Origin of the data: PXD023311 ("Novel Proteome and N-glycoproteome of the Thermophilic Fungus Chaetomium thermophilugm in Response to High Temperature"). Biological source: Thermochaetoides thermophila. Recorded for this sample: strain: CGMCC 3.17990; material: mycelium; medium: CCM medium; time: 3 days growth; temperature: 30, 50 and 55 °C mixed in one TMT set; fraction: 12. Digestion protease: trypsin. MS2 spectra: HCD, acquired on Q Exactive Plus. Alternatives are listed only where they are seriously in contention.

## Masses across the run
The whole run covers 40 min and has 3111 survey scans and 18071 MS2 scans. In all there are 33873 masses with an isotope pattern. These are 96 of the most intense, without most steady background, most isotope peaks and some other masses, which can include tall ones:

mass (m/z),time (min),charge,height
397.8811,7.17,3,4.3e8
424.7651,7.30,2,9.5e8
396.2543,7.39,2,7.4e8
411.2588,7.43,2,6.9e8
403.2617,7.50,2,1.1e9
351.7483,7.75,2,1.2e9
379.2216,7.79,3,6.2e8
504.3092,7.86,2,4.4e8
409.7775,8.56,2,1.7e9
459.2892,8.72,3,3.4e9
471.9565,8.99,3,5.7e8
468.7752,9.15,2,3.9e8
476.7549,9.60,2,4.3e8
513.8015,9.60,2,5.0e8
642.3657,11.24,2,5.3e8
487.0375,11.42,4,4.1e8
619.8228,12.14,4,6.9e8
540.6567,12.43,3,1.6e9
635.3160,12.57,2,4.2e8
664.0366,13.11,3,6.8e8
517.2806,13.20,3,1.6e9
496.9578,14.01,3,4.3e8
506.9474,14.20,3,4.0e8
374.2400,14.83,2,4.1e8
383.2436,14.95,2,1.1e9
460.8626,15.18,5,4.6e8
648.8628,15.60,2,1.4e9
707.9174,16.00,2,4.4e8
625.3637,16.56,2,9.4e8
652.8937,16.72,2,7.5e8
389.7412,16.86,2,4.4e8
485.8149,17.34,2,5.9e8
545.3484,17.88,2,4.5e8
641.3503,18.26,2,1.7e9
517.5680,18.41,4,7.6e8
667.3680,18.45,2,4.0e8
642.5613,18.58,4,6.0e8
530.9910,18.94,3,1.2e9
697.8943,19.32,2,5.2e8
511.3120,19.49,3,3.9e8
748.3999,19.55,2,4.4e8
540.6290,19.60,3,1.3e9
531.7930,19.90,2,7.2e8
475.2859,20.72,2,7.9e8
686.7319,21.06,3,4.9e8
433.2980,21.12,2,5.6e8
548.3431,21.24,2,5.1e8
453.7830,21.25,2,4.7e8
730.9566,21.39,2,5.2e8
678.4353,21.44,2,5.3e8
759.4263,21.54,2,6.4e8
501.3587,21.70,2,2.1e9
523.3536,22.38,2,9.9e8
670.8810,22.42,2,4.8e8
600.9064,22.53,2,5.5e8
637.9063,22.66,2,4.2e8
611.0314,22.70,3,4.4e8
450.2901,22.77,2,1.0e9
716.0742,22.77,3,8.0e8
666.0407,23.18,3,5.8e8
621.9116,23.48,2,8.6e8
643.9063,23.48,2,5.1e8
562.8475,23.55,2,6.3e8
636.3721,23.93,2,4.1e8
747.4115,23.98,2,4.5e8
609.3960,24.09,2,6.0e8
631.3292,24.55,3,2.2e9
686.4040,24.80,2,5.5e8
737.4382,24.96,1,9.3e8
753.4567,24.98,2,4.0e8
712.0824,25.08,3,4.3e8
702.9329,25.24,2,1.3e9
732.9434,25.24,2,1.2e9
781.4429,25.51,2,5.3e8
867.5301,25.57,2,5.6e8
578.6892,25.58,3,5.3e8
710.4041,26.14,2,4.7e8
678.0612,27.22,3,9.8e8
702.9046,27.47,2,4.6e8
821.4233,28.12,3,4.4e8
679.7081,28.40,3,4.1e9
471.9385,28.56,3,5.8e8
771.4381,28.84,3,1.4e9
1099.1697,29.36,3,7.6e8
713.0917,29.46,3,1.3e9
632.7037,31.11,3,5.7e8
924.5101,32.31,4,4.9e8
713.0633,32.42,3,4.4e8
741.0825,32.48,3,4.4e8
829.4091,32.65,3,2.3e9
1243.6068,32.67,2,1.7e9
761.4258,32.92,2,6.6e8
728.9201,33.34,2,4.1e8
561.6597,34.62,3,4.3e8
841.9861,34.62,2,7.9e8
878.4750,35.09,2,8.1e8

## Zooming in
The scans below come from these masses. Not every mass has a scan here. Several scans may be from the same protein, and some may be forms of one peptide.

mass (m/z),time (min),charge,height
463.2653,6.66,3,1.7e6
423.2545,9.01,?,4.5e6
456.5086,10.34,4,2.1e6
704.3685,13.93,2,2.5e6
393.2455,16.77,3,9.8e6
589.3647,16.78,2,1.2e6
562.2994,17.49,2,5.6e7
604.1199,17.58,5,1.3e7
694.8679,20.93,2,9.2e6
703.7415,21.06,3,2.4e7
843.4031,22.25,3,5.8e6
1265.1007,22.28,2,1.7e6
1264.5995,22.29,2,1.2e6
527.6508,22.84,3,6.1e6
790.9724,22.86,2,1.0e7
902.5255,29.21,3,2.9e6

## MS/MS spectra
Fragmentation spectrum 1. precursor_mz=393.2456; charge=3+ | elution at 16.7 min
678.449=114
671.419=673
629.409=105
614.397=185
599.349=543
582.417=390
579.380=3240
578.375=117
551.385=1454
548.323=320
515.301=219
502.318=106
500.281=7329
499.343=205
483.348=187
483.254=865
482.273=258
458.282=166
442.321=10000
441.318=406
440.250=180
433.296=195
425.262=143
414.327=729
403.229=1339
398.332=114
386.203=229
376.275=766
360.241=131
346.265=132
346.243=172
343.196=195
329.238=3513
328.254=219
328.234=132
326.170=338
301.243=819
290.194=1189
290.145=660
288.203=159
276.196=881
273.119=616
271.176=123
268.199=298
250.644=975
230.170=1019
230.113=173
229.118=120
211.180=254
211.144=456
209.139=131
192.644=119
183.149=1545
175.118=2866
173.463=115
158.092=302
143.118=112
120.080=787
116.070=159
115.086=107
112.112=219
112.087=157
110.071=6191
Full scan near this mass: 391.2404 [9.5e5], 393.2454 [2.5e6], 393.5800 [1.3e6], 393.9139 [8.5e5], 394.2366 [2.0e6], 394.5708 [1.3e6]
Matched peaks: 442.321 = b2; 500.281 = y4; 110.071 = Imm-H; 329.238 = b1; 579.380 = b3; 175.118 = y1; 183.149 = int(PI-CO); 551.385 = a3; 403.229 = y3; 290.194 = b3++; 230.170 = cleaved tag; 250.644 = y4++; 483.254 = y4-NH3; 301.243 = a1; 414.327 = a2; 290.145 = y2; 273.119 = y2-NH3; 599.349 = y5; 211.144 = int(PI); 326.170 = int(PID); 158.092 = y1-NH3; 482.273 = y4-H2O; 386.203 = y3-NH3; 112.087 = Imm-R-NH3; 229.118 = int(ID); 678.449 = b4
Best match: [TMT6plex]-VLHVPIDR 99%
From: Mitochondrial protein import protein mas5-like protein (CTHT_0067190, G0SGQ5, Chaetomium thermophilum)

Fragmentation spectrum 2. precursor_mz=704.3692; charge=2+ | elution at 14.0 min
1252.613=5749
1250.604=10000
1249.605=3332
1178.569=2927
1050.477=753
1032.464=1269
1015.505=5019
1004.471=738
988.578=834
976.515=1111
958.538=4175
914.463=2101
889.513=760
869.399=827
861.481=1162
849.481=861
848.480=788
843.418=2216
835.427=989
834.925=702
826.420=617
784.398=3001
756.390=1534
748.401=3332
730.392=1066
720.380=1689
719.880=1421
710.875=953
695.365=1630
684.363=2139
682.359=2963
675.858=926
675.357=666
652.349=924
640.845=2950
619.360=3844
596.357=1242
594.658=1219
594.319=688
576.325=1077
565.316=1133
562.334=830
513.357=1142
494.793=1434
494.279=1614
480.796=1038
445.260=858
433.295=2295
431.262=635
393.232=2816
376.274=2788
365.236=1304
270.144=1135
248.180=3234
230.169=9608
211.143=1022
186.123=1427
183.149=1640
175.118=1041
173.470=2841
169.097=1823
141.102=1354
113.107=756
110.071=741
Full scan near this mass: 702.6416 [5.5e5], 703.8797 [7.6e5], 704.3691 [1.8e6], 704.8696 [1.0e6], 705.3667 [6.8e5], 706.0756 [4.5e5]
Matched peaks: 230.169 = cleaved tag; 1015.505 = y7; 393.232 = b1; 376.274 = y1; 843.418 = y5; 914.463 = y6; 695.365 = prec-H2O++; 494.279 = b2; 756.390 = y4; 365.236 = a1; 1032.464 = b7; 596.357 = y3; 565.316 = b3; 652.349 = b4; 869.399 = b6; 1004.471 = a7
Best match: [TMT6plex]-YTASC[Carbamidomethyl]GYK[TMT6plex] 99%
From: FAD-binding PCMH-type domain-containing protein (CTHT_0069200, G0SH96, Chaetomium thermophilum)

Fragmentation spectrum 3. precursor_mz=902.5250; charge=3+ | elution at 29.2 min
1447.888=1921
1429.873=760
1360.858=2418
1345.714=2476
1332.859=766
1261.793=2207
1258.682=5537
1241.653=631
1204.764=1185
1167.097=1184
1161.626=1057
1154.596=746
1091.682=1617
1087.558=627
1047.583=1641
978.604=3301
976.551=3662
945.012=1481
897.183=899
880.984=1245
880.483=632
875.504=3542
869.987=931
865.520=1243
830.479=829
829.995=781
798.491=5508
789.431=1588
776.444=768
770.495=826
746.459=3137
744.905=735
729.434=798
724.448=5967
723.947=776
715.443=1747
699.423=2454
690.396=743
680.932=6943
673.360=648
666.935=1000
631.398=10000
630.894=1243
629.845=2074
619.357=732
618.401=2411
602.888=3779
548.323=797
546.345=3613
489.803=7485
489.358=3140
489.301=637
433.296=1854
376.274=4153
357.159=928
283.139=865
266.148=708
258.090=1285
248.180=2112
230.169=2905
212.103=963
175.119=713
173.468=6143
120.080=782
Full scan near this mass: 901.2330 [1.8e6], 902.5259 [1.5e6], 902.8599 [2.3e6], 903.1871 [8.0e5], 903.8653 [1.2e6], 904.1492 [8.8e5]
Matched peaks: 631.398 = b7++; 489.803 = b4++; 680.932 = b8++; 724.448 = b9++; 1258.682 = y9; 376.274 = y1; 602.888 = b6++; 976.551 = y6; 546.345 = b5++; 875.504 = y5; 978.604 = b4; 489.358 = y2; 746.459 = y4; 230.169 = cleaved tag; 1345.714 = y10; 1360.858 = b8; 618.401 = y3; 1261.793 = b7; 629.845 = y9++; 1447.888 = b9; 715.443 = b9-H2O++; 1047.583 = y7; 1091.682 = b5; 865.520 = b12++; 1204.764 = b6; 1161.626 = y8; 212.103 = int(PN); 283.139 = int(PNA); 729.434 = y4-NH3; 829.995 = b11++; 1332.859 = a8; 1429.873 = b9-H2O; 673.360 = y10++; 1241.653 = y9-NH3
Best match: [TMT6plex]-K[TMT6plex]LYDILGVSPNATEQELK[TMT6plex] 99%
From: Mitochondrial protein import protein mas5-like protein (CTHT_0067190, G0SGQ5, Chaetomium thermophilum)

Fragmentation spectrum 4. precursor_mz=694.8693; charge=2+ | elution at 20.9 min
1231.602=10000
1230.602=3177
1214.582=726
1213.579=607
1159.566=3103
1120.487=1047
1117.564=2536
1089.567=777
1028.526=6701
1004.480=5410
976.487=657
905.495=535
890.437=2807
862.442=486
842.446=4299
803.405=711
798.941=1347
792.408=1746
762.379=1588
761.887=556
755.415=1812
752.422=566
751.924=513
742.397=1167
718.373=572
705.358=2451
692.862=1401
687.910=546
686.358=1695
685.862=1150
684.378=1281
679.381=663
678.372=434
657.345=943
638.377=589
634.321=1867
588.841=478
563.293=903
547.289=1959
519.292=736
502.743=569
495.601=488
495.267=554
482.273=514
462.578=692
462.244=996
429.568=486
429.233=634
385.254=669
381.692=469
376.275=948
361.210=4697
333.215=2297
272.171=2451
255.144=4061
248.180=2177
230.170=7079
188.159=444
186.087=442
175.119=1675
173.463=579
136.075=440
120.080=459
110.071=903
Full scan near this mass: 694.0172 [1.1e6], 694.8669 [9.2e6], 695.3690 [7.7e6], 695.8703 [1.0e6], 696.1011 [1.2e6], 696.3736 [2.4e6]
Matched peaks: 230.170 = cleaved tag; 1028.526 = y9; 1004.480 = b7; 361.210 = b1; 842.446 = y8; 255.144 = y2-NH3; 890.437 = b6; 1117.564 = b8; 272.171 = y2; 705.358 = b4; 333.215 = a1; 547.289 = b2; 634.321 = b3; 755.415 = y7; 686.358 = prec-NH3++; 175.119 = y1; 762.379 = b5; 684.378 = y6; 685.862 = prec-H2O++; 1089.567 = a8; 519.292 = a2; 385.254 = y3; 976.487 = a7; 482.273 = y4-NH3; 862.442 = a6; 186.087 = int(GQ)
Best match: [TMT6plex]-MWSAGQNLPR 99%
From: FAD-binding PCMH-type domain-containing protein (CTHT_0069200, G0SH96, Chaetomium thermophilum)

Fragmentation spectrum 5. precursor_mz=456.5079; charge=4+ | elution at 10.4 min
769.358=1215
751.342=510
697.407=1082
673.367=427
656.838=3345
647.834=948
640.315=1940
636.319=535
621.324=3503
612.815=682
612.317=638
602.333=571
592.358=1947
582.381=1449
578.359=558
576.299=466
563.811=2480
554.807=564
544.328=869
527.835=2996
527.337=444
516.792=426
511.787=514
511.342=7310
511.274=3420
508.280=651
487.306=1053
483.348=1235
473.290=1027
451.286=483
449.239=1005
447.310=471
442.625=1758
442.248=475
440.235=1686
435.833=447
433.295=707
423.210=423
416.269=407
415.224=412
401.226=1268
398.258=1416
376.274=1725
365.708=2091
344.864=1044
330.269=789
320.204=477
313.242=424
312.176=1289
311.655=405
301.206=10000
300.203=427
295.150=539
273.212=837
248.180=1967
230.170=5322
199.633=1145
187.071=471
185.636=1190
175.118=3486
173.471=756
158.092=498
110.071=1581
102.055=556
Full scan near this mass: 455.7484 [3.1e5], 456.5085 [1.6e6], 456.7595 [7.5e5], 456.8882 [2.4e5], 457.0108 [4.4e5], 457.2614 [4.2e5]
Matched peaks: 301.206 = b1; 511.342 = b3; 230.170 = cleaved tag; 621.324 = y8++; 175.118 = y1; 511.274 = y4; 656.838 = y9++; 527.835 = b6++; 563.811 = y7++; 592.358 = b7++; 640.315 = y5; 440.235 = y3; 110.071 = Imm-H; 582.381 = b4; 398.258 = b2; 312.176 = y2; 483.348 = a3; 769.358 = y6; 697.407 = b5; 487.306 = int(K[TMT6plex]E); 473.290 = int(DK[TMT6plex]); 647.834 = y9-H2O++; 544.328 = int(ADK[TMT6plex]); 273.212 = a1; 612.815 = y8-NH3++; 508.280 = y11+++; 612.317 = y8-H2O++; 602.333 = int(DK[TMT6plex]E); 554.807 = y7-H2O++; 102.055 = Imm-E; 295.150 = y2-NH3; 751.342 = y6-H2O; 158.092 = y1-NH3; 187.071 = int(AD); 673.367 = int(ADK[TMT6plex]E); 423.210 = y3-NH3; 311.655 = y5-H2O++
Best match: [TMT6plex]-APLADK[TMT6plex]EEAQHR 99%
From: FAD-binding PCMH-type domain-containing protein (CTHT_0069200, G0SH96, Chaetomium thermophilum)

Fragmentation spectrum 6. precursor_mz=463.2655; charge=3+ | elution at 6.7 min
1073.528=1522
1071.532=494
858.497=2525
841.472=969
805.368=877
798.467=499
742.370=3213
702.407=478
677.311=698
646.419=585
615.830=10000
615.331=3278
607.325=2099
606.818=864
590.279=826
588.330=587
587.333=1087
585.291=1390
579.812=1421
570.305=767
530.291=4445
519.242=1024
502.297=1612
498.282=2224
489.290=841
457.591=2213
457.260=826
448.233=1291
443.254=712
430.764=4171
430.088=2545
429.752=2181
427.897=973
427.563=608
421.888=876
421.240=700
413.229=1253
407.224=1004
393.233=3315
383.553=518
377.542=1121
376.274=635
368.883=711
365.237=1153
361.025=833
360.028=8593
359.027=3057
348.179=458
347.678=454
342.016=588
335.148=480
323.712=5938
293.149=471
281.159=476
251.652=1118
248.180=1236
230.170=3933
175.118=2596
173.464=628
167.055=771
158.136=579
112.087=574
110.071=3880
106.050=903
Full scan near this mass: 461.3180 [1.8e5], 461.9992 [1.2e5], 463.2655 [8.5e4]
Matched peaks: 323.712 = y3++; 530.291 = b2; 230.170 = cleaved tag; 110.071 = Imm-H; 393.233 = b1; 742.370 = b4; 175.118 = y1; 858.497 = y5; 498.282 = y6++; 457.591 = prec-NH3+++; 429.752 = y5++; 502.297 = a2; 365.237 = a1; 587.333 = int(DK[TMT6plex]N); 841.472 = y5-NH3; 457.260 = prec-H2O+++; 421.240 = y5-NH3++; 646.419 = y3; 112.087 = Imm-R-NH3
Best match: [TMT6plex]-YHPDK[TMT6plex]NR 90%
From: Mitochondrial protein import protein mas5-like protein (CTHT_0067190, G0SGQ5, Chaetomium thermophilum)
Likely co-fragmented peptide: [TMT6plex]-EC[Carbamidomethyl]ASQHIC[Carbamidomethyl]R, charge 3, m/z 463.89; its peaks: 335.148 = y2; 448.233 = y3; 519.242 = b2; 585.291 = y4; 590.279 = b3; 677.311 = b4; 805.368 = b5

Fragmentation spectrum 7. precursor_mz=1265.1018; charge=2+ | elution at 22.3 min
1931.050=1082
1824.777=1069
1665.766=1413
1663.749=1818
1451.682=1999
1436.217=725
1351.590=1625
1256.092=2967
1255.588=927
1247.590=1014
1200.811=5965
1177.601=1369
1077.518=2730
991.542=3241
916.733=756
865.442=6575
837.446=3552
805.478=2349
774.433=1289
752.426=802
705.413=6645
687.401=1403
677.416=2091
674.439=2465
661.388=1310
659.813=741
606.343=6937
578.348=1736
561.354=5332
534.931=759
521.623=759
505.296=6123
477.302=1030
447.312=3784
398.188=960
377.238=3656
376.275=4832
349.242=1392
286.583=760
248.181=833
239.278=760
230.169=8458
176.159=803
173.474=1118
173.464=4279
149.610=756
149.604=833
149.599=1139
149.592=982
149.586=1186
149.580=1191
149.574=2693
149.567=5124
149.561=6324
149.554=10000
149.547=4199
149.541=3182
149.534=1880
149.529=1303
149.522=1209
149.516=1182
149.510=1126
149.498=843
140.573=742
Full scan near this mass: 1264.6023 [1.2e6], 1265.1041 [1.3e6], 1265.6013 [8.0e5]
Matched peaks: 230.169 = cleaved tag; 606.343 = b3; 705.413 = b4; 865.442 = b5; 505.296 = b2; 561.354 = y3; 376.275 = y1; 447.312 = y2; 377.238 = b1; 837.446 = a5; 991.542 = y7; 1256.092 = prec-NH3++; 1077.518 = b7; 674.439 = y4; 805.478 = y5; 677.416 = a4; 1451.682 = y11; 1663.749 = y13; 578.348 = a3; 1351.590 = b9; 687.401 = b4-H2O; 349.242 = a1; 1177.601 = y9; 477.302 = a2; 1255.588 = prec-H2O++
Best match: [TMT6plex]-FQTVC[Carbamidomethyl]PDC[Carbamidomethyl]NGEGEMINAK[TMT6plex] as its M+1 isotope 99%
From: Mitochondrial protein import protein mas5-like protein (CTHT_0067190, G0SGQ5, Chaetomium thermophilum)

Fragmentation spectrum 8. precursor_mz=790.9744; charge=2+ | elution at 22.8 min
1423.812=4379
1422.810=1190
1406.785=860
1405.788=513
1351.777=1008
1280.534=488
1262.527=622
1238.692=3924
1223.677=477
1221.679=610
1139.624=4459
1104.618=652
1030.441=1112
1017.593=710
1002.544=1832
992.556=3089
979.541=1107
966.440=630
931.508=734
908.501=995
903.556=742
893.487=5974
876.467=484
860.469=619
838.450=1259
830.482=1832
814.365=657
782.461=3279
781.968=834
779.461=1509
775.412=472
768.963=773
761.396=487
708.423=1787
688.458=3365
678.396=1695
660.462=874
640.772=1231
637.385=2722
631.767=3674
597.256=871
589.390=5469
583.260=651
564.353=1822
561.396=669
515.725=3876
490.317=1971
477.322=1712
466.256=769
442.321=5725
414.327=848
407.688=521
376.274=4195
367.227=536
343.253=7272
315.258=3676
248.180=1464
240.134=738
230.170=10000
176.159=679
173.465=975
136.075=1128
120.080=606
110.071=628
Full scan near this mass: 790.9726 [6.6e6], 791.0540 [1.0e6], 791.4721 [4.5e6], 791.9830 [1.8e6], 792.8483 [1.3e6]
Matched peaks: 230.170 = cleaved tag; 343.253 = b1; 893.487 = y6; 442.321 = b2; 589.390 = b3; 1139.624 = y8; 376.274 = y1; 1238.692 = y9; 315.258 = a1; 688.458 = b4; 782.461 = prec-NH3++; 992.556 = y7; 564.353 = y3; 477.322 = y2; 678.396 = y4; 660.462 = a4; 414.327 = a2; 781.968 = prec-H2O++; 903.556 = b6; 1017.593 = b7; 561.396 = a3; 1104.618 = b8; 120.080 = Imm-F; 876.467 = y6-NH3; 775.412 = y5-NH3
Best match: [TMT6plex]-IVFVTNNSTK[TMT6plex] 99%
From: 4-nitrophenylphosphatase (CTHT_0025390, G0S5Y7, Chaetomium thermophilum)
Likely co-fragmented peptide: [TMT6plex]-HM[Oxidation]NADTDYSIAEAAFNK[TMT6plex], charge 3, m/z 791.39; its peaks: 490.317 = y2; 637.385 = y3; 708.423 = y4; 779.461 = y5; 814.365 = b5; 908.501 = y6; 979.541 = y7; 1030.441 = b7; 1280.534 = b9

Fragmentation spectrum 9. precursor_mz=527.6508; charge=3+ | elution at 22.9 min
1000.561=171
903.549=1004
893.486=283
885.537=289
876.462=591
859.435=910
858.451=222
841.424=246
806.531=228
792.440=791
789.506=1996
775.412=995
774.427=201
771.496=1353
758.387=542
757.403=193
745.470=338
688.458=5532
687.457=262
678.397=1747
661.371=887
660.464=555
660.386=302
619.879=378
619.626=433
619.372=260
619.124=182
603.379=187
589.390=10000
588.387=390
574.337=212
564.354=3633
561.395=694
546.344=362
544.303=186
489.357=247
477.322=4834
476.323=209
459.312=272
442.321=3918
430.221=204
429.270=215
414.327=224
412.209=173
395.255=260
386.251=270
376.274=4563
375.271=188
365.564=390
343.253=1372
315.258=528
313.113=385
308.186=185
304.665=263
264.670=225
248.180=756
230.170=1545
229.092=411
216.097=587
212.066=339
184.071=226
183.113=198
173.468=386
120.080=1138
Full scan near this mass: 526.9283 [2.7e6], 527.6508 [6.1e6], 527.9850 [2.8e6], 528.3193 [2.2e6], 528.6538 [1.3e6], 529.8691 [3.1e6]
The same neutral mass as scan 8, at another charge and at about the same time. Shared peaks include that scan's b3, b4, b6, y1, y2, y3, y4 and y6.
Matched peaks: 589.390 = b3; 688.458 = b4; 477.322 = y2; 376.274 = y1; 442.321 = b2; 564.354 = y3; 789.506 = b5; 678.397 = y4; 230.170 = cleaved tag; 343.253 = b1; 771.496 = b5-H2O; 120.080 = Imm-F; 903.549 = b6; 775.412 = y5-NH3; 661.371 = y4-NH3; 792.440 = y5; 561.395 = a3; 876.462 = y6-NH3; 216.097 = int(TN); 660.464 = a4; 315.258 = a1; 229.092 = int(NN); 546.344 = y3-H2O; 660.386 = y4-H2O; 885.537 = b6-H2O; 893.486 = y6; 459.312 = y2-H2O; 414.327 = a2; 774.427 = y5-H2O; 1000.561 = b7-NH3
Best match: [TMT6plex]-IVFVTNNSTK[TMT6plex] 99%
From: 4-nitrophenylphosphatase (CTHT_0025390, G0S5Y7, Chaetomium thermophilum)

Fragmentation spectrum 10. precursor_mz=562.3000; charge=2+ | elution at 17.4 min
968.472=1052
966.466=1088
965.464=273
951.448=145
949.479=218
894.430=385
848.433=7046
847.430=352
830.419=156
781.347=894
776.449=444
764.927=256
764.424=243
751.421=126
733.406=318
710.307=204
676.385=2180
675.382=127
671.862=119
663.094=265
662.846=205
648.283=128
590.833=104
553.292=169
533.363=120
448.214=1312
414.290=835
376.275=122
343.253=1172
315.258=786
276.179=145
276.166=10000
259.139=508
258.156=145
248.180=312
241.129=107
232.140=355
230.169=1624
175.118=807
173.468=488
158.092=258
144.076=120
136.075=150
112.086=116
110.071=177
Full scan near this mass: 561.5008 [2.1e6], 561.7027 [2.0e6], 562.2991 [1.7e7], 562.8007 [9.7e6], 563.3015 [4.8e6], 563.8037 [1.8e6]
Matched peaks: 276.166 = y2; 848.433 = b6; 676.385 = b4; 230.169 = cleaved tag; 448.214 = y4; 343.253 = b1; 781.347 = y7; 414.290 = b2; 175.118 = y1; 315.258 = a1; 259.139 = y2-NH3; 733.406 = b5; 158.092 = y1-NH3; 949.479 = b7; 710.307 = y6; 553.292 = prec-H2O++; 830.419 = b6-H2O; 258.156 = y2-H2O; 533.363 = a3; 112.086 = Imm-R-NH3
Best match: [TMT6plex]-IAFDGDTR 99%
From: Mitochondrial zinc maintenance protein 1, mitochondrial (CTHT_0006320, G0RYD7, Chaetomium thermophilum)

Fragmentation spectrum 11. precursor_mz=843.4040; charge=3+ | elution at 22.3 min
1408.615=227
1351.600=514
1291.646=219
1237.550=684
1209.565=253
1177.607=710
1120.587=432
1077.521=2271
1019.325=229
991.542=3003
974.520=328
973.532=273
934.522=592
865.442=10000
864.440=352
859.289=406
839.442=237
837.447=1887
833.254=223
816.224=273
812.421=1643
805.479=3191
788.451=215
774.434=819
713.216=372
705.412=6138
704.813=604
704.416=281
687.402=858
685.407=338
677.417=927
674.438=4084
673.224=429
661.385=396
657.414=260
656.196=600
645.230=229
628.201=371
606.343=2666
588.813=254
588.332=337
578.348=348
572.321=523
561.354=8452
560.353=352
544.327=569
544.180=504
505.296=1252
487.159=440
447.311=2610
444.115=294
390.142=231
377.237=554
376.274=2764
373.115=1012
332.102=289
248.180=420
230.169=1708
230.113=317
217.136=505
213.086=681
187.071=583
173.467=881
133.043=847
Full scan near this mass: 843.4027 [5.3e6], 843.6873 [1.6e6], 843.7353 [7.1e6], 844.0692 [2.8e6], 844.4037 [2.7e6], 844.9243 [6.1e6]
Matched peaks: 865.442 = b5; 561.354 = y3; 705.412 = b4; 674.438 = y4; 805.479 = y5; 991.542 = y7; 376.274 = y1; 606.343 = b3; 447.311 = y2; 1077.521 = b7; 837.447 = a5; 230.169 = cleaved tag; 505.296 = b2; 373.115 = int(C[Carbamidomethyl]PD); 677.417 = a4; 687.402 = b4-H2O; 133.043 = Imm-C(cam); 1177.607 = y9; 1237.550 = b8; 213.086 = int(PD); 934.522 = y6; 187.071 = int(GE); 544.327 = y3-NH3; 377.237 = b1; 1351.600 = b9; 544.180 = int(PDC[Carbamidomethyl]NG); 487.159 = int(PDC[Carbamidomethyl]N); 1120.587 = y8; 673.224 = int(PDC[Carbamidomethyl]NGE); 578.348 = a3; 588.332 = b3-H2O; 974.520 = y7-NH3; 230.113 = int(QT); 332.102 = int(C[Carbamidomethyl]NG); 973.532 = y7-H2O; 657.414 = y4-NH3; 1408.615 = b10; 1291.646 = y10; 788.451 = y5-NH3
Best match: [TMT6plex]-FQTVC[Carbamidomethyl]PDC[Carbamidomethyl]NGEGEMINAK[TMT6plex] 99%
From: Mitochondrial protein import protein mas5-like protein (CTHT_0067190, G0SGQ5, Chaetomium thermophilum)

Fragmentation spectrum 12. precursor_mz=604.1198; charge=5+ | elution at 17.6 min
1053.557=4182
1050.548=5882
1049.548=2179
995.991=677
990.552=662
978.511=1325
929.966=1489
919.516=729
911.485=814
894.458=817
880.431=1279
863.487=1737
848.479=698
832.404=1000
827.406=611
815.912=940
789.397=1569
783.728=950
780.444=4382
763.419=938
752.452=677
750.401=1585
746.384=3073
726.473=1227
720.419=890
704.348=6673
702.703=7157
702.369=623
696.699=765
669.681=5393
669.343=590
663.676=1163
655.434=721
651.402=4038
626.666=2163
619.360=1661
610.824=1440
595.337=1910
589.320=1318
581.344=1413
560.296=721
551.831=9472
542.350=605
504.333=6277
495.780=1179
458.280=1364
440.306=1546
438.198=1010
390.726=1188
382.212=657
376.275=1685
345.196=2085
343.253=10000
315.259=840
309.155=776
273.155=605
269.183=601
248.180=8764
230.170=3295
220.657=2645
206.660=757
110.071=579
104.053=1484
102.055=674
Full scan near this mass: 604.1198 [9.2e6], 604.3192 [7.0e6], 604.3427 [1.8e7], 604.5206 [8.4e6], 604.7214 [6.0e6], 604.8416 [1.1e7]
Matched peaks: none made
Best match: none found
A peptide near this m/z would explain some peaks: [TMT6plex]-DLMDGAK[TMT6plex], charge 2, m/z 604.34; its peaks: 376.275 = y1; 458.280 = b2; 504.333 = y3; 589.320 = b3; 619.360 = y4; 704.348 = b4; 750.401 = y5; 832.404 = b6; 863.487 = y6

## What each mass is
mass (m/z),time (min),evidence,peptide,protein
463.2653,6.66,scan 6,[TMT6plex]-YHPDK[TMT6plex]NR,Mitochondrial protein import protein mas5-like protein (G0SGQ5)
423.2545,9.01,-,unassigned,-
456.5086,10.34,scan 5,[TMT6plex]-APLADK[TMT6plex]EEAQHR,FAD-binding PCMH-type domain-containing protein (G0SH96)
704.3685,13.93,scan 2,[TMT6plex]-YTASC[Carbamidomethyl]GYK[TMT6plex],FAD-binding PCMH-type domain-containing protein (G0SH96)
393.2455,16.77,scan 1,[TMT6plex]-VLHVPIDR,Mitochondrial protein import protein mas5-like protein (G0SGQ5)
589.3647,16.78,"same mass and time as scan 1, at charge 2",[TMT6plex]-VLHVPIDR,Mitochondrial protein import protein mas5-like protein (G0SGQ5)
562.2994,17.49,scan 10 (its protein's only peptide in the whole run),[TMT6plex]-IAFDGDTR,"Mitochondrial zinc maintenance protein 1, mitochondrial (G0RYD7) (rests on one peptide)"
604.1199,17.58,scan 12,unassigned,-
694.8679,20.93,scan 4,[TMT6plex]-MWSAGQNLPR,FAD-binding PCMH-type domain-containing protein (G0SH96)
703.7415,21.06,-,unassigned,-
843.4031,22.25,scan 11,[TMT6plex]-FQTVC[Carbamidomethyl]PDC[Carbamidomethyl]NGEGEMINAK[TMT6plex],Mitochondrial protein import protein mas5-like protein (G0SGQ5)
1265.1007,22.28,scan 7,[TMT6plex]-FQTVC[Carbamidomethyl]PDC[Carbamidomethyl]NGEGEMINAK[TMT6plex] as its M+1 isotope,Mitochondrial protein import protein mas5-like protein (G0SGQ5)
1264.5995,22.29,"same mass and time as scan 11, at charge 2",[TMT6plex]-FQTVC[Carbamidomethyl]PDC[Carbamidomethyl]NGEGEMINAK[TMT6plex],Mitochondrial protein import protein mas5-like protein (G0SGQ5)
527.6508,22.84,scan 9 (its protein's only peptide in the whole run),[TMT6plex]-IVFVTNNSTK[TMT6plex],4-nitrophenylphosphatase (G0S5Y7) (rests on one peptide)
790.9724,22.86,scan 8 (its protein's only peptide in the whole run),[TMT6plex]-IVFVTNNSTK[TMT6plex],4-nitrophenylphosphatase (G0S5Y7) (rests on one peptide)
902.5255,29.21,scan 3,[TMT6plex]-K[TMT6plex]LYDILGVSPNATEQELK[TMT6plex],Mitochondrial protein import protein mas5-like protein (G0SGQ5)

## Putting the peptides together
- Scans 1, 3, 6, 7 and 11: 4 peptides of Mitochondrial protein import protein mas5-like protein (CTHT_0067190, G0SGQ5, Chaetomium thermophilum). These scans cover residues 6-23, 33-39, 189-206 and 223-230 of its 415 residues.
- Scans 2, 4 and 5: 3 peptides of FAD-binding PCMH-type domain-containing protein (CTHT_0069200, G0SH96, Chaetomium thermophilum). These scans cover residues 208-215, 475-484 and 513-524 of its 603 residues.